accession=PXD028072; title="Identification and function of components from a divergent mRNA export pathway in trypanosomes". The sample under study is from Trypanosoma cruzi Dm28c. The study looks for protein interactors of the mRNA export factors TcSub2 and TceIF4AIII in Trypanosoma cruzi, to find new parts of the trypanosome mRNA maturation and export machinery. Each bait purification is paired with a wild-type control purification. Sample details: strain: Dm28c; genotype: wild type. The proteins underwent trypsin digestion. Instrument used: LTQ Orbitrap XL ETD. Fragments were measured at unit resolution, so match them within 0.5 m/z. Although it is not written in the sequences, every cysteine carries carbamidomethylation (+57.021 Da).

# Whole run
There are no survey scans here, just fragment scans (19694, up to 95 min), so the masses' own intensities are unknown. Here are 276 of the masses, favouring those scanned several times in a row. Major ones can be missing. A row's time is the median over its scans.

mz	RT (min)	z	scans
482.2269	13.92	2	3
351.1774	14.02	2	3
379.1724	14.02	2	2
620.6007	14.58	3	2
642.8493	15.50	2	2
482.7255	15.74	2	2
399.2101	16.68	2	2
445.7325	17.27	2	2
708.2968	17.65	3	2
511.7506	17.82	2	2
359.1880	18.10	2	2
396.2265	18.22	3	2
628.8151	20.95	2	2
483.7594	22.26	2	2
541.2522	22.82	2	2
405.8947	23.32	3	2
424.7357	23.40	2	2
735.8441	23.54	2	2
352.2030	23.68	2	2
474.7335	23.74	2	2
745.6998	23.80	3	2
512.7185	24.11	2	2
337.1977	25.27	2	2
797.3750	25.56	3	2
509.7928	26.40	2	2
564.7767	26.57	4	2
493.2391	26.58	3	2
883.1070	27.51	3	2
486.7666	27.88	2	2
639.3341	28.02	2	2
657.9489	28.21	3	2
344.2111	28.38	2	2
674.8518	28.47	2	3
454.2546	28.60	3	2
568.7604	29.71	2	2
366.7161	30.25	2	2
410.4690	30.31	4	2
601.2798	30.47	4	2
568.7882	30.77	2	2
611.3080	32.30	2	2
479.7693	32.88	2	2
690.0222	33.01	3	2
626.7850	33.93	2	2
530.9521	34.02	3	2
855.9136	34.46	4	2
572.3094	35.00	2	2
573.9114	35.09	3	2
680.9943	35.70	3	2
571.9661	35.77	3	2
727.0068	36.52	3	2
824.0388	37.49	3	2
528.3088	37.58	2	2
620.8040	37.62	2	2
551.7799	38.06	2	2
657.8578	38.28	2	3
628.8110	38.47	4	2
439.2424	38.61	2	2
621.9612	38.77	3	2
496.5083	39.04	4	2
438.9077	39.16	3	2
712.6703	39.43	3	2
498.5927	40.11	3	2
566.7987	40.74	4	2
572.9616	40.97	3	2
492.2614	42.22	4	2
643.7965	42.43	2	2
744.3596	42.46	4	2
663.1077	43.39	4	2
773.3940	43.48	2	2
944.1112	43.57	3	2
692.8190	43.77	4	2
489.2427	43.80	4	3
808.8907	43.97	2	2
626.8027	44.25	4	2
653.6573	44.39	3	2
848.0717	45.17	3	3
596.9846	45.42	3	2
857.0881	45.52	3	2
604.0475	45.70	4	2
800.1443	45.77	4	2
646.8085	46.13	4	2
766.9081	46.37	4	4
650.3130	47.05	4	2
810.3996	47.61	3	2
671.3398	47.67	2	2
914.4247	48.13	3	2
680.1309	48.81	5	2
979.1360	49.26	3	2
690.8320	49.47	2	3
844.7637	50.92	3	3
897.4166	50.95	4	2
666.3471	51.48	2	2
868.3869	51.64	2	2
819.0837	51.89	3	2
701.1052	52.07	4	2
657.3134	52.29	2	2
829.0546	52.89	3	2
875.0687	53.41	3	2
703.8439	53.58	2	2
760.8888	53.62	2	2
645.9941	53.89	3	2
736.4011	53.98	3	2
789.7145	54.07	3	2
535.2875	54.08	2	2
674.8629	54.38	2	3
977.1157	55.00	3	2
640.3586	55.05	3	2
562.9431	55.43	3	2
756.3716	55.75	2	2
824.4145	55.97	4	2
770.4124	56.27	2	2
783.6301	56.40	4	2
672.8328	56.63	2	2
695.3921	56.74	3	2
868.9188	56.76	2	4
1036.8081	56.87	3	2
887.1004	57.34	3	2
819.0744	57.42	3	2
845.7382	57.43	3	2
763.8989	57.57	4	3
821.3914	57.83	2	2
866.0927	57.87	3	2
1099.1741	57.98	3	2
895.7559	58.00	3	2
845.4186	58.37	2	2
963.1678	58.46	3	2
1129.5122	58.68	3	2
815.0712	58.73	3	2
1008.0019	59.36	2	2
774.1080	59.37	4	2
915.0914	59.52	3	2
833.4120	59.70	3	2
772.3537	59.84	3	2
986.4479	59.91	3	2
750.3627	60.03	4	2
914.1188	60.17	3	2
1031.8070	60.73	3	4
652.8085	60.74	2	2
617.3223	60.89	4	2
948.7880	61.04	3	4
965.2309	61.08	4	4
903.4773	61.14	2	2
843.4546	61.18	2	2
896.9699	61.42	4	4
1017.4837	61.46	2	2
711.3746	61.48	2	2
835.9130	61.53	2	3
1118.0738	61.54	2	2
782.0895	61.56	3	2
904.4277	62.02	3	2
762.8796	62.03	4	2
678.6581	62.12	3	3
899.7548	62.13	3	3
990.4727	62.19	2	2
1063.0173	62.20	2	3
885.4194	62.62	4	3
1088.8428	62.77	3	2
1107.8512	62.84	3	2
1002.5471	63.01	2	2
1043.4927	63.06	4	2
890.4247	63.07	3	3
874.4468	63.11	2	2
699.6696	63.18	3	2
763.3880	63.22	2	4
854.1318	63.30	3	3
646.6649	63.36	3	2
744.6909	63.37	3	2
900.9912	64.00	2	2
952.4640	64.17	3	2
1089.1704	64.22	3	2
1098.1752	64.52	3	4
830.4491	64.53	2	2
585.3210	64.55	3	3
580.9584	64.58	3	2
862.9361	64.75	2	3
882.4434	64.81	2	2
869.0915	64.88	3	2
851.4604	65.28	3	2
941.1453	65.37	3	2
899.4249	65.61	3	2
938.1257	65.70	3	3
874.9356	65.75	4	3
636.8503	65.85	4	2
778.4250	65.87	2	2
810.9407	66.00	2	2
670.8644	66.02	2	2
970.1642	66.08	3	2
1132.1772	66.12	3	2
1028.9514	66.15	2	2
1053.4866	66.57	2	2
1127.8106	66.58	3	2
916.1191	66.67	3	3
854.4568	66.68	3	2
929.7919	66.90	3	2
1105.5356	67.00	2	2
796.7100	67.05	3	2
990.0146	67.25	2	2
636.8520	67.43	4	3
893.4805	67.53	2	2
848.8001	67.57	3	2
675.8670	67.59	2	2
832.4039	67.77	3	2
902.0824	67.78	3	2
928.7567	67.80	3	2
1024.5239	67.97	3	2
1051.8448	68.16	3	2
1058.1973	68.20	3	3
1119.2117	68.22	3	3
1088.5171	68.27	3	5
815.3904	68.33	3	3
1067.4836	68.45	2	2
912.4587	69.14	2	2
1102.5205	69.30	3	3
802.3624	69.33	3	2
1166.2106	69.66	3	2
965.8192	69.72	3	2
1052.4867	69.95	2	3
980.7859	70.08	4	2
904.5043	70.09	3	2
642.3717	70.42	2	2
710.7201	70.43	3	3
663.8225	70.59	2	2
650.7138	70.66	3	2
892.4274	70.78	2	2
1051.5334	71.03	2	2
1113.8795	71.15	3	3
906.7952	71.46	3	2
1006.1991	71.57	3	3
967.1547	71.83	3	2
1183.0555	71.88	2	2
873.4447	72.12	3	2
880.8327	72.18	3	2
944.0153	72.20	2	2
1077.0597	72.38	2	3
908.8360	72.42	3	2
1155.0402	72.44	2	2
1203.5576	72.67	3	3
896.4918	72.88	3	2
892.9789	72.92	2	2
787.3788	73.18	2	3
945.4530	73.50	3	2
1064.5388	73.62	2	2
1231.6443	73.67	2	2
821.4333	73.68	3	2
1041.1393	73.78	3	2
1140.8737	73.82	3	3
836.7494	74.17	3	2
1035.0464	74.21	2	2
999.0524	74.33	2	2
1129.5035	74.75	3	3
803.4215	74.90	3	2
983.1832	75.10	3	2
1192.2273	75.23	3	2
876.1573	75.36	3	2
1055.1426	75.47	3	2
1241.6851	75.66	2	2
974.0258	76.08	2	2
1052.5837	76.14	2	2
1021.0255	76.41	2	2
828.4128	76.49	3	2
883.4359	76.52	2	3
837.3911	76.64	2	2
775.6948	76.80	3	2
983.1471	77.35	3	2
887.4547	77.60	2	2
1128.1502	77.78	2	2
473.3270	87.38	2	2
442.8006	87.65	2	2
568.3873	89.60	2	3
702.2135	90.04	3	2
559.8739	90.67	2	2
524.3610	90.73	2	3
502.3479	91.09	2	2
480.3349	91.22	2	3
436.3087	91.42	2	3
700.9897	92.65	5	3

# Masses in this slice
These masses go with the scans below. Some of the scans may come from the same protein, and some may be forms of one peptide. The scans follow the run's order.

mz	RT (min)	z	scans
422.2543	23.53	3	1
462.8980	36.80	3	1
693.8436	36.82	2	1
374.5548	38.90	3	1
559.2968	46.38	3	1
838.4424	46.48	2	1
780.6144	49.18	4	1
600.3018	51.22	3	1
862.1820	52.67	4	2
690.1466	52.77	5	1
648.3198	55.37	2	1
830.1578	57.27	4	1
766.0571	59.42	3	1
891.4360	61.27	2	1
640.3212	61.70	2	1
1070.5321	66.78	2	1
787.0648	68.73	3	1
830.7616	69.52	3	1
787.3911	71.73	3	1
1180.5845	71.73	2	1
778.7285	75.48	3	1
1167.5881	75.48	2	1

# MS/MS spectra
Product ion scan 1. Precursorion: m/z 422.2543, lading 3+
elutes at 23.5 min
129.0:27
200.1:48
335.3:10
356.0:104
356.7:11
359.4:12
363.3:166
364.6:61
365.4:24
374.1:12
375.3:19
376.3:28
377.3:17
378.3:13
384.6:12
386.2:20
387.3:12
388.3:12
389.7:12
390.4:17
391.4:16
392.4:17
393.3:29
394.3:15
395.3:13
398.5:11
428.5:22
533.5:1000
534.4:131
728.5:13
Suggested sequence: AKPISTAAPRPR
Conf.: good, 90%
Peaks accounted for:
y10(2+): 533.5
y10(3+): 356.0
b2: 200.1
b4-NH3: 393.3

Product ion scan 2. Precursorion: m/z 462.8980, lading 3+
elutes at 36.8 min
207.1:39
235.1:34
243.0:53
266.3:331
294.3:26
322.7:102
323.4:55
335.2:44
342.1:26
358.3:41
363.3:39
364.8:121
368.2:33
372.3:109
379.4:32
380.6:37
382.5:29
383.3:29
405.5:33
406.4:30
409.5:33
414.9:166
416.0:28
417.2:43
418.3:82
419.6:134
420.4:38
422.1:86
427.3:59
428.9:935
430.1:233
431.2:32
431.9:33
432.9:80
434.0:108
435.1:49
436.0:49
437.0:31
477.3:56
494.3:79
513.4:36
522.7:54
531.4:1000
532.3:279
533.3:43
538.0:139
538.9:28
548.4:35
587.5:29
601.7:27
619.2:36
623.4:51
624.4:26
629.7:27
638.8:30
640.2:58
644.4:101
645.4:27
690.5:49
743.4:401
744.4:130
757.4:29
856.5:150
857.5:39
Suggested sequence: ARGDEDVLPVCR
Conf.: firm, 99%
Peaks accounted for:
y4: 531.4
b8(2+): 428.9
y6 or b7: 743.4
y4(2+): 266.3
y4 iso1: 532.3
b8: 856.5
y6(2+) or b7(2+): 372.3
b6(2+) or y5(2+): 322.7
y5 or b6: 644.4
y8(2+): 494.3
y2: 335.2
b8 iso1: 857.5

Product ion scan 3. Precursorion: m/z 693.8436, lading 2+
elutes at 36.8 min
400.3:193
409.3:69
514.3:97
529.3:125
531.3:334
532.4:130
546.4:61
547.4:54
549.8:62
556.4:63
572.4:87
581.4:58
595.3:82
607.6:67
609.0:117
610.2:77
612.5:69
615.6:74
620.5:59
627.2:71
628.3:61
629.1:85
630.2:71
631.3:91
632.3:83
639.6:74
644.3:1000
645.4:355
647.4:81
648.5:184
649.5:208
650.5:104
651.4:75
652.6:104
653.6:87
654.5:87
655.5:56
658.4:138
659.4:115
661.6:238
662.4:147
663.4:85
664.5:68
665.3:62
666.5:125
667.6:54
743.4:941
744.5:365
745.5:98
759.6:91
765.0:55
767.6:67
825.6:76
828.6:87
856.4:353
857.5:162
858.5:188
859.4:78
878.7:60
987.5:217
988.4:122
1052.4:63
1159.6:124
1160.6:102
Suggested sequence: ARGDEDVLPVCR
Conf.: firm, 99%
Peaks accounted for:
b6 or y5: 644.3
y6: 743.4
y6 iso1: 744.5
b8: 856.4
y4: 531.3
y8: 987.5
b4: 400.3
y7: 858.5
b8 iso1: 857.5
y11(2+): 658.4
y4 iso1: 532.4
b5: 529.3
y10: 1159.6
y8 iso1: 988.4
y10 iso1: 1160.6
y4-NH3: 514.3
y7 iso1: 859.4
b6-NH3: 627.2
b10: 1052.4

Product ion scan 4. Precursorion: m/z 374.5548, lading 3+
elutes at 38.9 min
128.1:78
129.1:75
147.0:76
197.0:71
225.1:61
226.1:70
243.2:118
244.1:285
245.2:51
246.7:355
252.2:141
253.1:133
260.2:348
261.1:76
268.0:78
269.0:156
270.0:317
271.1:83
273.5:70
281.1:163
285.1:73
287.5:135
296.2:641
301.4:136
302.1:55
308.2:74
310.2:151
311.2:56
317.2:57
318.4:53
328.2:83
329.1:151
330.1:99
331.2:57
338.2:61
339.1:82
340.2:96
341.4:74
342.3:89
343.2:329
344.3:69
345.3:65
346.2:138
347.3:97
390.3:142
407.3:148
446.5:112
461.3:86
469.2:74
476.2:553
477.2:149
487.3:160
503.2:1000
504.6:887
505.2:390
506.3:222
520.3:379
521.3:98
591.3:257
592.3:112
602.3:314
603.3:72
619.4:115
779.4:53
Suggested sequence: LGHVLVCVPK
Conf.: firm, 99%
Peaks accounted for:
y4: 503.2
y9(2+): 504.6
y8(2+): 476.2
b5: 520.3
y3: 343.2
y5: 602.3
y2: 244.1
b6(2+): 310.2
b4: 407.3
b7(2+): 390.3
b6-H2O(2+) or y5(2+): 301.4
b6: 619.4
b5 iso1: 521.3
y1: 147.0
b3: 308.2
y5 iso1: 603.3
y2-H2O: 226.1
b7: 779.4

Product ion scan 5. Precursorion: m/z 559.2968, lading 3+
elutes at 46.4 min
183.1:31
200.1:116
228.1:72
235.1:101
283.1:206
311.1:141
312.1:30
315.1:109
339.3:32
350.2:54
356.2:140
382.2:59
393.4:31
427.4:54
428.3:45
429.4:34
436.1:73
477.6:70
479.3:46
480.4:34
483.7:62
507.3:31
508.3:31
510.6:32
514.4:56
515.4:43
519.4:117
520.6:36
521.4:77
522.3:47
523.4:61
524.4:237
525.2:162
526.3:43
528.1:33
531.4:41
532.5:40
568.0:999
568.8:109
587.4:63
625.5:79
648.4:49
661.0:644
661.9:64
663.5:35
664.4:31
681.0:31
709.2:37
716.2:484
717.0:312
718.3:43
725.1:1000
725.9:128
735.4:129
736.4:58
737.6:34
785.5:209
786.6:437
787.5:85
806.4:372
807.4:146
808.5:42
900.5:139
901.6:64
Suggested sequence: NLQADPHDPTSILVR
Conf.: firm, 99%
Peaks accounted for:
y13(2+): 725.1
y10(2+): 568.0
y12(2+): 661.0
b5-H2O: 524.4
y7: 785.5
b3: 356.2
y8: 900.5
y9(2+): 519.4
a2: 200.1
y11(2+): 625.5
b2: 228.1
y8 iso1: 901.6
y5: 587.4
b4: 427.4
y7(2+): 393.4

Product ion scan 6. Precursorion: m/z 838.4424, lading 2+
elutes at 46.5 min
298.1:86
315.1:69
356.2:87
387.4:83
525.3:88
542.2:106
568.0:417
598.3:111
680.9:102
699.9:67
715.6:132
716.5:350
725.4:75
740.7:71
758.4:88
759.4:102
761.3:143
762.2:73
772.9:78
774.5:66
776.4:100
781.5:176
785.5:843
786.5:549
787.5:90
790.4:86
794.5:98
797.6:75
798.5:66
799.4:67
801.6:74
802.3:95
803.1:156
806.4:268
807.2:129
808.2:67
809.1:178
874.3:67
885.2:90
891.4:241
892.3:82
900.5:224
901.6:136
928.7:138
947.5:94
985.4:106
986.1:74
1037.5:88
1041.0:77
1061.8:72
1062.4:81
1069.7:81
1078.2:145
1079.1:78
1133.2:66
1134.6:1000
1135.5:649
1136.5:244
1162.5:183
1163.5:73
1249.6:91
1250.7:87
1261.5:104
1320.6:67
Same neutral mass as scan 5, at another charge and at about the same time. Recurring here: that scan's b3, y7, y8 and y10(2+).
Suggested sequence: NLQADPHDPTSILVR
Conf.: firm, 99%
Peaks accounted for:
y10: 1134.6
y7: 785.5
y10 iso1: 1135.5
y7 iso1: 786.5
y10(2+): 568.0
b8: 891.4
y8: 900.5
y14(2+): 781.5
y8 iso1: 901.6
b5: 542.2
b7-NH3: 759.4
b7: 776.4
y11: 1249.6
b5-NH3: 525.3
y9: 1037.5
b3: 356.2
y11 iso1: 1250.7
y3: 387.4
b8 iso1: 892.3
b8-NH3: 874.3
y12: 1320.6

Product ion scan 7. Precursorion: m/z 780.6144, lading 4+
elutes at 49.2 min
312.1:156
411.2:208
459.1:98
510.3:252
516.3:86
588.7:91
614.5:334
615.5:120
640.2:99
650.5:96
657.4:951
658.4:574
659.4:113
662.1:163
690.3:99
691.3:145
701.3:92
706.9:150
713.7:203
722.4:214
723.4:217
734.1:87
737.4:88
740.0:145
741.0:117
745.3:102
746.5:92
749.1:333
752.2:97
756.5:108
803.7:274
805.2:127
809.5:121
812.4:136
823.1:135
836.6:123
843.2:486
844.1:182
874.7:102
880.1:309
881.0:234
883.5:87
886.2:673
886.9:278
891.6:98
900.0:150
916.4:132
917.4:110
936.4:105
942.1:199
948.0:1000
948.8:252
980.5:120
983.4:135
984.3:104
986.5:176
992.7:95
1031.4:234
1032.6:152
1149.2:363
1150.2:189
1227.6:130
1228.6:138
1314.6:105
Suggested sequence: YDGQETEPTDGKQNLESPVDCVFVVHR
Conf.: firm, 99%
Peaks accounted for:
y25(3+): 948.0
y5: 657.4
y23(3+): 886.2
y22(3+): 843.2
y20(2+): 1149.2
y10(2+): 614.5
y4: 510.3
y8: 1031.4
y12(2+): 722.4
y3: 411.2
y2: 312.1
y8 iso1: 1032.6
y15(2+): 900.0
y7: 916.4
y10: 1227.6
y6: 756.5
y11: 1314.6
y17(2+): 992.7
y8(2+): 516.3

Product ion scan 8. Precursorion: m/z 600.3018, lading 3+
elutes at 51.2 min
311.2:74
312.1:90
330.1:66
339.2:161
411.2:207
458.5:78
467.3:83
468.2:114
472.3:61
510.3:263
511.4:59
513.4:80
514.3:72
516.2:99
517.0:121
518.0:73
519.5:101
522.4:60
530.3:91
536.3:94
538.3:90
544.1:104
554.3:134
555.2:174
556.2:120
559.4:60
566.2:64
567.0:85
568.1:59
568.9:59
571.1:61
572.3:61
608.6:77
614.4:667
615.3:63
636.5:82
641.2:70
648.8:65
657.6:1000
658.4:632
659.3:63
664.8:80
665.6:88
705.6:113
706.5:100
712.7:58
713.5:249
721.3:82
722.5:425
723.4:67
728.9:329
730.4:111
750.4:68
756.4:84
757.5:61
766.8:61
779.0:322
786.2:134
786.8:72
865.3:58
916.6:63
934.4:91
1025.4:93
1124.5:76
Compared with scan 7, the neutral mass is about 1320.54 Da lighter. Recurring here: that scan's y2, y3, y4, y6, y7, y8(2+), y10(2+) and y12(2+).
Suggested sequence: QNLESPVDCVFVVHR
Conf.: firm, 99%
Peaks accounted for:
y5 or y11(2+): 657.6
y10(2+): 614.4
y12(2+): 722.5
y13(2+): 779.0
y4: 510.3
y12-H2O(2+): 713.5
y3: 411.2
b5-NH3: 555.2
b5-H2O: 554.3
b4-NH3: 468.2
y8(2+): 516.2
b9-H2O: 1025.4
y2: 312.1
y6: 756.4
b4-H2O: 467.3
b11-H2O(2+): 636.5
b10-H2O: 1124.5
b7-H2O: 750.4
y7: 916.6
b9(2+): 522.4
y4 iso1: 511.4

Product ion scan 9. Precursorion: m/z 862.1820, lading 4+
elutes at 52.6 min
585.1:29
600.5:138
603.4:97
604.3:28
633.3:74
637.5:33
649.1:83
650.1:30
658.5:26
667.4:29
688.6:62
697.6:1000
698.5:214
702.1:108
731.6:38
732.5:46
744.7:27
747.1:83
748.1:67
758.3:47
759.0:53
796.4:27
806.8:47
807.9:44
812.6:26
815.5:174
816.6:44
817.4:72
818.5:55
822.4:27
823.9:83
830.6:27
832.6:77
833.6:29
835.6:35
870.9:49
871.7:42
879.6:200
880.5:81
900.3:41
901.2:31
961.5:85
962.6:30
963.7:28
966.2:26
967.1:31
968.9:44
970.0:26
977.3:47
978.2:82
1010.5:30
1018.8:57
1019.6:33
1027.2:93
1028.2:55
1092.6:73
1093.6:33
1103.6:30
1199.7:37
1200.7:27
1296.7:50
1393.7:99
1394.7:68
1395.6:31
Suggested sequence: SINIHHDPEDDELNQPVVPPPPMTLDELRK
Conf.: good, 90%
Peaks accounted for:
y12(2+): 697.6
b15(2+): 879.6
b14(2+): 815.5
y10(2+) or y16-H2O(3+): 600.5
b12(2+) or b6: 702.1
y12 or b25(2+): 1393.7
b18(2+): 1027.2
y25(3+): 961.5
y11(2+): 649.1
y13(2+): 747.1
b7: 817.4
y11: 1296.7
y10: 1199.7
y10 iso1: 1200.7
y17(2+): 966.2

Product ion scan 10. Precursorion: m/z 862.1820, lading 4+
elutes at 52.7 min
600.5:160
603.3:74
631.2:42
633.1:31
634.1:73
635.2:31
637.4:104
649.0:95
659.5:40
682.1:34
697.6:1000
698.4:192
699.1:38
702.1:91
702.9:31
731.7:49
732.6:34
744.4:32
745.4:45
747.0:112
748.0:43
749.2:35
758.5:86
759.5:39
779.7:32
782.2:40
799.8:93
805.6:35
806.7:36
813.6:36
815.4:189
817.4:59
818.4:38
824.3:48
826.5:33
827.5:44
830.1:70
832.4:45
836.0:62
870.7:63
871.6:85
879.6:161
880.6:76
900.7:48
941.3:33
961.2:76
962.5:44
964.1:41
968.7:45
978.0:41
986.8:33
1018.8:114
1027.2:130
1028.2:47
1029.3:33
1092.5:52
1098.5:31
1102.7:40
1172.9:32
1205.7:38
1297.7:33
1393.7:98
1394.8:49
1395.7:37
The same precursor as scan 9 and at about the same time. Recurring here: scan 9's b7, b14(2+), b15(2+), b18(2+), y11(2+), y12(2+) and y13(2+).
Suggested sequence: SINIHHDPEDDELNQPVVPPPPMTLDELRK
Conf.: good, 90%
Peaks accounted for:
y12(2+): 697.6
b14(2+): 815.4
b15(2+): 879.6
y10(2+) or y16-H2O(3+): 600.5
b18(2+): 1027.2
y13(2+): 747.0
b11(2+): 637.4
y12 or b25(2+): 1393.7
y11(2+): 649.0
b6 or b12(2+): 702.1
b13(2+): 758.5
b7: 817.4
y9: 1102.7
b7 iso1: 818.4

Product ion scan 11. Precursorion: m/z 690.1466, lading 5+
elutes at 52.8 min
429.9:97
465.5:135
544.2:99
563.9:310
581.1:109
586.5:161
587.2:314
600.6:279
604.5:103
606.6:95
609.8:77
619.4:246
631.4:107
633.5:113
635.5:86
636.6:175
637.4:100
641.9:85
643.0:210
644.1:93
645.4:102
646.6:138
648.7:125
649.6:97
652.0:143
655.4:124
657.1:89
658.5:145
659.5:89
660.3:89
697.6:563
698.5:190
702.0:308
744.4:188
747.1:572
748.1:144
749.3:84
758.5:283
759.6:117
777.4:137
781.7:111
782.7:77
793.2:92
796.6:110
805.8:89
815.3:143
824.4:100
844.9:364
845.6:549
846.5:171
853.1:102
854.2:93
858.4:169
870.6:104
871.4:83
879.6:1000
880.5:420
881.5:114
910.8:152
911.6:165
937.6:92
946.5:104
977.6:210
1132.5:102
Suggested sequence: SINIHHDPEDDELNQPVVPPPPMTLDELRK isolated at M+1
Conf.: good, 90%
Peaks accounted for:
b15(2+): 879.6
y13(2+): 747.1
y12(2+): 697.6
y15(2+) or y22(3+): 844.9
y15(3+): 563.9
b12(2+): 702.0
b13(2+): 758.5
b17(2+): 977.6
y5: 660.3

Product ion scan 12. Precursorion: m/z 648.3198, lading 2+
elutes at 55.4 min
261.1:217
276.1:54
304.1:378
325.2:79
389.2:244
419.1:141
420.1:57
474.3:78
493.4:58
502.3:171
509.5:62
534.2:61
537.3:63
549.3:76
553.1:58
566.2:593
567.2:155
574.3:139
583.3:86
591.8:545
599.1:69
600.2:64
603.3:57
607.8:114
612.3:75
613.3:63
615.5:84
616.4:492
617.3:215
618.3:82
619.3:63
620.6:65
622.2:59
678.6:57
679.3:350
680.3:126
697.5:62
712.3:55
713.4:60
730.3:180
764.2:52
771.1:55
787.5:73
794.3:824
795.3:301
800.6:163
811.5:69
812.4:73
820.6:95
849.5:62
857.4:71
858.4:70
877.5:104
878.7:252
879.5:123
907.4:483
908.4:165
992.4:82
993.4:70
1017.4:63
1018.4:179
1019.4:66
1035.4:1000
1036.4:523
Suggested sequence: IM[Oxidation]QLDIFDER
Conf.: firm, 99%
Peaks accounted for:
y8: 1035.4
y6: 794.3
y4: 566.2
y9(2+): 591.8
y8 iso1: 1036.4
y7: 907.4
y2: 304.1
y5: 679.3
y6 iso1: 795.3
b3: 389.2
b2: 261.1
b5: 617.3
b6: 730.3
y8-NH3: 1018.4
b4: 502.3
y7 iso1: 908.4
y4 iso1: 567.2
y3: 419.1
y5 iso1: 680.3
b7: 877.5
b8: 992.4
b5 iso1: 618.3
a4: 474.3
y4-NH3: 549.3
y8-NH3 iso1: 1019.4
y8-H2O: 1017.4
b6-H2O: 712.3

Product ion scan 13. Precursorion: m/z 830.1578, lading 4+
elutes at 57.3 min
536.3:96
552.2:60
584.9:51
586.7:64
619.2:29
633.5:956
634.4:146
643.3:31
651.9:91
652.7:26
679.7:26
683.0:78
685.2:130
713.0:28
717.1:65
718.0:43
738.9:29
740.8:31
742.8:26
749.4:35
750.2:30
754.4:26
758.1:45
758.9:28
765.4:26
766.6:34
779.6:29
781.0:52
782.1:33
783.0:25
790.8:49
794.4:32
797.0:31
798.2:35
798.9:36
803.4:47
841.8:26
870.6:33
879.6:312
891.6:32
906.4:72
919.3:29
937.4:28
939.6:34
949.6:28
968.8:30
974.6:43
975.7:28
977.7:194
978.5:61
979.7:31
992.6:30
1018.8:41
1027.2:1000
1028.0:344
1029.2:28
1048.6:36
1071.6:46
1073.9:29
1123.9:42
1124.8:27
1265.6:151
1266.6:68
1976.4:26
Against scan 9, this peptide measures about 128.10 Da lighter. Shared peaks include that scan's b15(2+) and b18(2+). Moved by the same mass, divided by the ion's charge: scan 9's y11(2+) to 584.9 (y10(2+) here), y12(2+) to 633.5 (y11(2+) here), y13(2+) to 683.0 (y12(2+) here).
Suggested sequence: SINIHHDPEDDELNQPVVPPPPMTLDELR
Conf.: good, 90%
Peaks accounted for:
b18(2+): 1027.2
y11(2+): 633.5
b15(2+): 879.6
b17(2+): 977.7
y11: 1265.6
b18(3+) or b6-NH3: 685.2
y9(2+): 536.3
b17(3+): 651.9
y12(2+): 683.0
y11 iso1: 1266.6
y14(2+): 781.0
y10(2+): 584.9
y8: 974.6
b20(2+): 1123.9
y8 iso1: 975.7

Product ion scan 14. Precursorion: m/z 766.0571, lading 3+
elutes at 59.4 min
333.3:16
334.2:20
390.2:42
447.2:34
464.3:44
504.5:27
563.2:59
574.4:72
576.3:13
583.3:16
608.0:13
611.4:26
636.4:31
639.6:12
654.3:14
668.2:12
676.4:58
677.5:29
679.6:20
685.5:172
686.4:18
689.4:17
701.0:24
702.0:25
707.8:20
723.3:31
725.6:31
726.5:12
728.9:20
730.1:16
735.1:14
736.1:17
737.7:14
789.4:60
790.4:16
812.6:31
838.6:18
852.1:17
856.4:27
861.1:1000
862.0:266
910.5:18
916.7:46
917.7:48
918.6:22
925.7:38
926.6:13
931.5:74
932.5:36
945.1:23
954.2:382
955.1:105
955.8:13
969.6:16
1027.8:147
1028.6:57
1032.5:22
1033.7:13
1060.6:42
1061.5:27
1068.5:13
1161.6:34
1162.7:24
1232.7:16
Suggested sequence: [Acetyl]-SIFGEPLPHEDDTATSLIRR
Conf.: firm, 99%
Peaks accounted for:
y15(2+): 861.1
y17(2+): 954.2
y18(3+): 685.5
y18(2+): 1027.8
y8: 917.7
b3: 390.2
y16(2+): 925.7
b4: 447.2
y14(2+): 812.6
y9: 1032.5
y8 iso1: 918.6

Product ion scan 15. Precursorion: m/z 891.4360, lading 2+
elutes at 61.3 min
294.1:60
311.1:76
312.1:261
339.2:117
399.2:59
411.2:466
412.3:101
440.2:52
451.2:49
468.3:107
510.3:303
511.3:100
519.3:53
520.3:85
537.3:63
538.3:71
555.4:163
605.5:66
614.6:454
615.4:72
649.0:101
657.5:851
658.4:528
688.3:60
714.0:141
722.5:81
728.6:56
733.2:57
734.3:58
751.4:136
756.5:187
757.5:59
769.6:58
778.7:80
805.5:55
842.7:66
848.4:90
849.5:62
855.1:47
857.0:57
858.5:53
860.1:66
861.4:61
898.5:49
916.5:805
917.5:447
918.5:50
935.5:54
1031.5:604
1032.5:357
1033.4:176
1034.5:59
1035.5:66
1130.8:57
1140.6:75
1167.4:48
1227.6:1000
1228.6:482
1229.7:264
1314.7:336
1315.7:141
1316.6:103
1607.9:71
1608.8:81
Compared with scan 8, the neutral mass is about 17.03 Da lighter. The peaks in common include scan 8's y2, y3, y4, y6, y7, y10(2+) and y12(2+).
Suggested sequence: [Gln->pyro-Glu]-QNLESPVDCVFVVHR
Conf.: firm, 99%
Peaks accounted for:
y10: 1227.6
y5: 657.5
y7: 916.5
y8: 1031.5
y10 iso1: 1228.6
y3: 411.2
y10(2+): 614.6
y7 iso1: 917.5
y8 iso1: 1032.5
y11: 1314.7
y4: 510.3
y2: 312.1
y6: 756.5
b5: 555.4
y11 iso1: 1315.7
b7: 751.4
b3: 339.2
b4: 468.3
y3 iso1: 412.3
y11-H2O(2+): 649.0
y4 iso1: 511.3
b8-H2O: 848.4
y12(2+): 722.5
b14 iso1: 1608.8
a3: 311.1
b14: 1607.9
b5-NH3: 538.3
y10-H2O(2+): 605.5
b5-H2O: 537.3
y2-H2O: 294.1
y6 iso1: 757.5
b7-NH3: 734.3
a4: 440.2
y7-H2O: 898.5
b4-NH3: 451.2

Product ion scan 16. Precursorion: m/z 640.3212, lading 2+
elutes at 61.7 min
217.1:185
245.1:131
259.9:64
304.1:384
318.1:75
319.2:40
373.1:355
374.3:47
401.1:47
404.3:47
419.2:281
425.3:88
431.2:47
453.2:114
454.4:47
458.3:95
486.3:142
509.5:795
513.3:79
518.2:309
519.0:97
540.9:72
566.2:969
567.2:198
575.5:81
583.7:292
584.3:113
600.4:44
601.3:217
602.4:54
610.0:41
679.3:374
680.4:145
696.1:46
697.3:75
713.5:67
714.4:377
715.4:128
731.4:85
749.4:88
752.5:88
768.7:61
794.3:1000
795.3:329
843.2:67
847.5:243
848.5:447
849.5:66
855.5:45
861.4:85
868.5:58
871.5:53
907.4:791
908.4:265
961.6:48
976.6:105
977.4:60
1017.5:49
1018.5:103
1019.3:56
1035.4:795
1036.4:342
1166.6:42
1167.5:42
Relative to scan 12, this peptide measures about 16.00 Da lighter. Shared peaks include that scan's y2, y3, y4, y5, y6, y7 and y8. Moved by the same mass: scan 12's b2 to 245.1, b3 to 373.1, b4 to 486.3, b5 to 601.3, b6 to 714.4.
Suggested sequence: IMQLDIFDER
Conf.: firm, 99%
Peaks accounted for:
y6: 794.3
y4: 566.2
y8: 1035.4
y7: 907.4
y2: 304.1
b6: 714.4
y5: 679.3
b3: 373.1
y8 iso1: 1036.4
y6 iso1: 795.3
y8(2+): 518.2
y9(2+): 583.7
y3: 419.2
y7 iso1: 908.4
b5: 601.3
y4 iso1: 567.2
a2: 217.1
y5 iso1: 680.4
b4: 486.3
b2: 245.1
b6 iso1: 715.4
b8: 976.6
y8-NH3: 1018.5
a4: 458.3
b7: 861.4
b6-NH3: 697.3
b8 iso1: 977.4
y8-NH3 iso1: 1019.3
b5 iso1: 602.4
y8-H2O: 1017.5
b3 iso1: 374.3
y3-H2O: 401.1
y9: 1166.6

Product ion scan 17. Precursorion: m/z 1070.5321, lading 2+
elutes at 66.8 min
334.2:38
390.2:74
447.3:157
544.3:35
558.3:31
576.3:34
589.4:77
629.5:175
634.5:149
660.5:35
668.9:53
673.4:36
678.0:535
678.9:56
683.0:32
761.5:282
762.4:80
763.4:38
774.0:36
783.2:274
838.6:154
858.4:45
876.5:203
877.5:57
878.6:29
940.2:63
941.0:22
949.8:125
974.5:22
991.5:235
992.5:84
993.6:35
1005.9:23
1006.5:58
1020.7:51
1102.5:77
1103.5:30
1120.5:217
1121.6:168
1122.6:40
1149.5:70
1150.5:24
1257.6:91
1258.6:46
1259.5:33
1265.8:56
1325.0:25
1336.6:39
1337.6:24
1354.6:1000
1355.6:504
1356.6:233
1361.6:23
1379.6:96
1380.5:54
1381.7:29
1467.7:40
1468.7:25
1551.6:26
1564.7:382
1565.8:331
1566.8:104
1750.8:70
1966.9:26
Against scan 14, this peptide measures about 156.10 Da lighter. The peaks in common include that scan's b3 and b4. Shifted by that mass, divided by the ion's charge: that scan's y8 to 761.5 (y7 here), y9 to 876.5 (y8 here), y15(2+) to 783.2 (y14(2+) here), y18(2+) to 949.8 (y17(2+) here).
Suggested sequence: [Acetyl]-SIFGEPLPHEDDTATSLIR
Conf.: firm, 99%
Peaks accounted for:
y12: 1354.6
y12(2+): 678.0
y12 iso1: 1355.6
y14: 1564.7
y14 iso1: 1565.8
y7: 761.5
y14(2+): 783.2
y9: 991.5
y10: 1120.5
y8: 876.5
y11(2+): 629.5
y10 iso1: 1121.6
b4: 447.3
y15-H2O(2+): 838.6
y17(2+): 949.8
b12: 1379.6
y11: 1257.6
y9 iso1: 992.5
y7 iso1: 762.4
y5: 589.4
y10-H2O: 1102.5
b3: 390.2
y16: 1750.8
b10: 1149.5
y8 iso1: 877.5
b12 iso1: 1380.5
y12-H2O(2+): 668.9
b9: 1020.7
y11 iso1: 1258.6
y13: 1467.7
y12-H2O: 1336.6
y14-H2O(2+): 774.0
b6: 673.4
y6: 660.5
b5: 576.3
b5-H2O: 558.3
b14: 1551.6
y13 iso1: 1468.7
y12-H2O iso1: 1337.6
b10 iso1: 1150.5
b12-H2O: 1361.6
y9-NH3: 974.5

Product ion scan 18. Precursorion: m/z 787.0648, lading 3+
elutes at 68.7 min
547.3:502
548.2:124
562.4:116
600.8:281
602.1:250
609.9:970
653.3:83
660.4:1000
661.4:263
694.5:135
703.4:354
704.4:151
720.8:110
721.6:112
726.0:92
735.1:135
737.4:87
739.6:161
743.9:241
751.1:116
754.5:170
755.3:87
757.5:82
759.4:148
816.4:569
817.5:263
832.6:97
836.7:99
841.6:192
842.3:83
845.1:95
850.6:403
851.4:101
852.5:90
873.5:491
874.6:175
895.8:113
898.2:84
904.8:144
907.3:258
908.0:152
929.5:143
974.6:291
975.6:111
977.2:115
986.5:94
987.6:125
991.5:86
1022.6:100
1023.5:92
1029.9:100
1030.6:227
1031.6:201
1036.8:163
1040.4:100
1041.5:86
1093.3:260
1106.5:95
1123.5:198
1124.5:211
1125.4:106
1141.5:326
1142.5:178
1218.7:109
Suggested sequence: IFQYTDNGTTPFTGGVLCVLR
Conf.: firm, 99%
Peaks accounted for:
y5: 660.4
y11(2+): 609.9
y7: 816.4
y4: 547.3
y8: 873.5
b16(2+): 850.6
b10: 1141.5
y9: 974.6
y5 iso1: 661.4
y7 iso1: 817.5
b20(2+): 1093.3
b13(2+): 743.9
y20(2+) or b10-H2O: 1123.5
b10 iso1: 1142.5
y8 iso1: 874.6
b19(2+): 1036.8
y14(2+): 739.6
y6: 759.4
y4 iso1: 548.2
y9 iso1: 975.6
y11: 1218.7
b9: 1040.4
b5: 653.3

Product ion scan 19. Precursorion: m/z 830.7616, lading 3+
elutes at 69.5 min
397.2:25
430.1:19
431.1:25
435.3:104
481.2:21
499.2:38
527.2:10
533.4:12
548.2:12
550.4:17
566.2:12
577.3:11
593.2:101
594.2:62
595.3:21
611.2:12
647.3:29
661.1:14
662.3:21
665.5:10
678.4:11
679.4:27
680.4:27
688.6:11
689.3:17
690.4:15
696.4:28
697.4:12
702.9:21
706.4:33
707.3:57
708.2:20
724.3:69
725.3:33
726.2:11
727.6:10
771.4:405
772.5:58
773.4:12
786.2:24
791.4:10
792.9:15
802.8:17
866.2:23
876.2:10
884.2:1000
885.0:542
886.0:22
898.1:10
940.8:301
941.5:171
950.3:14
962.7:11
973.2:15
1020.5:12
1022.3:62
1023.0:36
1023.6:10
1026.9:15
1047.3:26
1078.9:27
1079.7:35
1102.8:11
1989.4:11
Suggested sequence: EGFNYLPEPPSQIMQLITEKR
Conf.: good, 90%
Peaks accounted for:
y15(2+): 884.2
y13(2+): 771.4
y16(2+): 940.8
y7-H2O(2+): 435.3
b5-H2O: 593.2
b6: 724.3
y17(2+): 1022.3
b6-NH3: 707.3
b6 iso1: 725.3
b6-H2O: 706.4
a6: 696.4
y18(2+): 1078.9
b9: 1047.3
b4-NH3: 431.1
b6-NH3 iso1: 708.2

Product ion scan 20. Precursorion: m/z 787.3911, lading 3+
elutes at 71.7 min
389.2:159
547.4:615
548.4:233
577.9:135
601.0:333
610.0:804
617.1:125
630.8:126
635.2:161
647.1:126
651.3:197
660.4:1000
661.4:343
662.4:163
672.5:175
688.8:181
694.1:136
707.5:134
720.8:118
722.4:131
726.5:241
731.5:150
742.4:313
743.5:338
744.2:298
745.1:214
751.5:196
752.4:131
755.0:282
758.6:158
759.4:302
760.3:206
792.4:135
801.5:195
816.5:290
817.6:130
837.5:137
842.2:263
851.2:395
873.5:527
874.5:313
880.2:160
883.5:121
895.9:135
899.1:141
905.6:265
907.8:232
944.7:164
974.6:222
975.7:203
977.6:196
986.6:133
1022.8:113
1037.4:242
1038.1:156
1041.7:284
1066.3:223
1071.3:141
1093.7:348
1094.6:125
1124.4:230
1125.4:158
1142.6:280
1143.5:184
Relative to scan 18, the neutral mass is about 0.98 Da heavier. The peaks in common include that scan's b20(2+), y4, y5, y6, y7, y8, y9 and y11(2+).
Suggested sequence: IFQYTDN[Deamidated]GTTPFTGGVLCVLR
Conf.: good, 90%
Peaks accounted for:
y5: 660.4
y11(2+): 610.0
y4: 547.4
y8: 873.5
b16(2+): 851.2
b20(2+): 1093.7
y5 iso1: 661.4
y8 iso1: 874.5
y6-NH3: 742.4
y6: 759.4
y7: 816.5
b10: 1142.6
y4 iso1: 548.4
b17(2+): 907.8
y20(2+): 1124.4
y9: 974.6
b15(2+): 801.5
b10 iso1: 1143.5
b3: 389.2
b12(2+): 694.1
y18(2+): 986.6
y7 iso1: 817.6
b7: 883.5

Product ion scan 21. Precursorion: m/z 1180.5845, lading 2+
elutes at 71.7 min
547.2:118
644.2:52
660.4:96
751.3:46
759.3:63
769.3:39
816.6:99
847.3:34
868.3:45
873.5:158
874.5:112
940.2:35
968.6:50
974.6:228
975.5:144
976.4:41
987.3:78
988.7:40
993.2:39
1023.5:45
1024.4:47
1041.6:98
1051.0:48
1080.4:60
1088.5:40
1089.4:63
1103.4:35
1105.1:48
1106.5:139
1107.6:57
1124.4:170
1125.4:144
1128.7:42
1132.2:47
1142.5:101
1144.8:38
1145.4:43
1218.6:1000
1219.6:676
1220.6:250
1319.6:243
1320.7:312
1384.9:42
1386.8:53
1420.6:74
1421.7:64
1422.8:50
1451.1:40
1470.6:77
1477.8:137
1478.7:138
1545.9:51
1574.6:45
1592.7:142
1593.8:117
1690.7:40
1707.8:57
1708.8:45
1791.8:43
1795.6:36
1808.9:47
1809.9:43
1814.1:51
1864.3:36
The same neutral mass as scan 20, in a different charge state and at about the same time. Recurring here: scan 20's b10, y4, y5, y6, y7, y8 and y9.
Suggested sequence: IFQYTDN[Deamidated]GTTPFTGGVLCVLR
Conf.: good, 95%
Peaks accounted for:
y11: 1218.6
y11 iso1: 1219.6
y12: 1319.6
y9: 974.6
b10-H2O or y20(2+): 1124.4
y8: 873.5
y9 iso1: 975.5
y15: 1592.7
y14 iso1: 1478.7
y14: 1477.8
y4: 547.2
y15 iso1: 1593.8
y8 iso1: 874.5
b10: 1142.5
y7: 816.6
y19-H2O(2+) or b9: 1041.6
y5: 660.4
b13-NH3: 1470.6
y13: 1420.6
y13 iso1: 1421.7
y6: 759.3
y16: 1707.8
b9-NH3: 1024.4
y17: 1808.9
b6-NH3: 751.3
b9-H2O: 1023.5
y16 iso1: 1708.8
y17-NH3: 1791.8
y17 iso1: 1809.9
y16-NH3: 1690.7
b8: 940.2

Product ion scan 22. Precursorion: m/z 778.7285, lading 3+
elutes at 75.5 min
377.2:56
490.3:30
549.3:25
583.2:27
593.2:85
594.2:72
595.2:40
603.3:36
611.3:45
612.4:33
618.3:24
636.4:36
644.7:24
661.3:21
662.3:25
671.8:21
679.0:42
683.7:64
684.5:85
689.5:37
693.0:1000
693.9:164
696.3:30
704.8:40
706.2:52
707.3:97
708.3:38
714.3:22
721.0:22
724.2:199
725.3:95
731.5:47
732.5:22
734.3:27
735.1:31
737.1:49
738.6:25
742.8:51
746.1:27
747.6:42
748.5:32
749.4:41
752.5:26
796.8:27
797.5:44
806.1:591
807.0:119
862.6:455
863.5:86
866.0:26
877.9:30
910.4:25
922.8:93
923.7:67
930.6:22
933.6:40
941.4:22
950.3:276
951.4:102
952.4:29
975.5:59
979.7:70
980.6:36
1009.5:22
Against scan 19, the neutral mass is about 156.10 Da lighter. The peaks in common include scan 19's b6. Shifted by that mass, divided by the ion's charge: scan 19's y13(2+) to 693.0 (y12(2+) here), y15(2+) to 806.1 (y14(2+) here).
Suggested sequence: EGFNYLPEPPSQIMQLITEK
Conf.: firm, 99%
Peaks accounted for:
y12(2+): 693.0
y14(2+): 806.1
y15(2+) or y7: 862.6
b8: 950.3
b6: 724.2
b8 iso1: 951.4
b6-NH3: 707.3
b6 iso1: 725.3
b16(2+): 922.8
b5-H2O: 593.2
y8: 975.5
y3: 377.2
y6: 731.5
b5: 611.3
b6-NH3 iso1: 708.3
y5: 603.3
y4: 490.3
y6 iso1: 732.5

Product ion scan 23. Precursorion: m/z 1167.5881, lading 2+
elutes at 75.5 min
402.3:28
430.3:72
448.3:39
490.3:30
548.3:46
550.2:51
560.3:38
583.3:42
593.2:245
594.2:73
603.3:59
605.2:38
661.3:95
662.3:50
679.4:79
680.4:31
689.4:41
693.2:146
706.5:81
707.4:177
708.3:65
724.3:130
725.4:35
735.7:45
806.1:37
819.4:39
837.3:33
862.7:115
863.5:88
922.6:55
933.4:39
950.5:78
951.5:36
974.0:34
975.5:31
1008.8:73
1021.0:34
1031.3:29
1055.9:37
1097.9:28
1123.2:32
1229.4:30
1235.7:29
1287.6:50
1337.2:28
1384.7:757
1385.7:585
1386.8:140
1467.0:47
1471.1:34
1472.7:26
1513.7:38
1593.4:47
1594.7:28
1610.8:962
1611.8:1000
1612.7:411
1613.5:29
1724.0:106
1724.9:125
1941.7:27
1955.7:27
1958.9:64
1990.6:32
The same neutral mass as scan 22, at another charge and at about the same time. Recurring here: scan 22's b6, b8, y4, y5, y8, y12(2+) and y14(2+).
Suggested sequence: EGFNYLPEPPSQIMQLITEK
Conf.: firm, 99%
Peaks accounted for:
y14 iso1: 1611.8
y14: 1610.8
y12: 1384.7
y12 iso1: 1385.7
b5-H2O: 593.2
b6-NH3: 707.4
y12(2+): 693.2
b6: 724.3
y15 iso1: 1724.9
y15(2+): 862.7
y15: 1724.0
b6-H2O: 706.5
b8: 950.5
b6-NH3 iso1: 708.3
y5: 603.3
y11: 1287.6
a5: 583.3
b8-NH3: 933.4
b4: 448.3
y13: 1513.7
y14(2+): 806.1
b8 iso1: 951.5
b6 iso1: 725.4
y8: 975.5
y4: 490.3
b13: 1472.7

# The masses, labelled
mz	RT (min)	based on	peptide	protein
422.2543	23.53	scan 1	AKPISTAAPRPR	C2 domain-containing protein (V5BG00)
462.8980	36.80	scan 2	ARGDEDVLPVCR	C2 domain-containing protein (V5BG00)
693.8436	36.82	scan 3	ARGDEDVLPVCR	C2 domain-containing protein (V5BG00)
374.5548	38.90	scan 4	LGHVLVCVPK	C2 domain-containing protein (V5BG00)
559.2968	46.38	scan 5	NLQADPHDPTSILVR	C2 domain-containing protein (V5BG00)
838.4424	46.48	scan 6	NLQADPHDPTSILVR	C2 domain-containing protein (V5BG00)
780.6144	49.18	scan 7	YDGQETEPTDGKQNLESPVDCVFVVHR	C2 domain-containing protein (V5BG00)
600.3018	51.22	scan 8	QNLESPVDCVFVVHR	C2 domain-containing protein (V5BG00)
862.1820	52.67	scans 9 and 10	SINIHHDPEDDELNQPVVPPPPMTLDELRK	C2 domain-containing protein (V5BG00)
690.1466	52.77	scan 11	SINIHHDPEDDELNQPVVPPPPMTLDELRK isolated at M+1	C2 domain-containing protein (V5BG00)
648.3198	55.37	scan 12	IM[Oxidation]QLDIFDER	C2 domain-containing protein (V5BG00)
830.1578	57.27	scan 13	SINIHHDPEDDELNQPVVPPPPMTLDELR	C2 domain-containing protein (V5BG00)
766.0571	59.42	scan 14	[Acetyl]-SIFGEPLPHEDDTATSLIRR	C2 domain-containing protein (V5BG00)
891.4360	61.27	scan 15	[Gln->pyro-Glu]-QNLESPVDCVFVVHR	C2 domain-containing protein (V5BG00)
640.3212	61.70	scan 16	IMQLDIFDER	C2 domain-containing protein (V5BG00)
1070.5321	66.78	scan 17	[Acetyl]-SIFGEPLPHEDDTATSLIR	C2 domain-containing protein (V5BG00)
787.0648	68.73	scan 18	IFQYTDNGTTPFTGGVLCVLR	C2 domain-containing protein (V5BG00)
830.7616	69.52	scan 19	EGFNYLPEPPSQIMQLITEKR	C2 domain-containing protein (V5BG00)
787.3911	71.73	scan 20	IFQYTDN[Deamidated]GTTPFTGGVLCVLR	C2 domain-containing protein (V5BG00)
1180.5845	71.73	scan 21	IFQYTDN[Deamidated]GTTPFTGGVLCVLR	C2 domain-containing protein (V5BG00)
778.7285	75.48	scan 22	EGFNYLPEPPSQIMQLITEK	C2 domain-containing protein (V5BG00)
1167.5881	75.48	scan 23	EGFNYLPEPPSQIMQLITEK	C2 domain-containing protein (V5BG00)

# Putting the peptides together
- Scans 1, 2, 3, 4, 5, 6, 7, 8, 9, 10, 11, 12, 13, 14, 15, 16, 17, 18, 19, 20, 21, 22 and 23: 14 peptides of C2 domain-containing protein (TCDM_06709, V5BG00). These scans cover residues 2-21, 69-120, 139-153, 220-231, 258-305 and 334-364 of its 935 residues.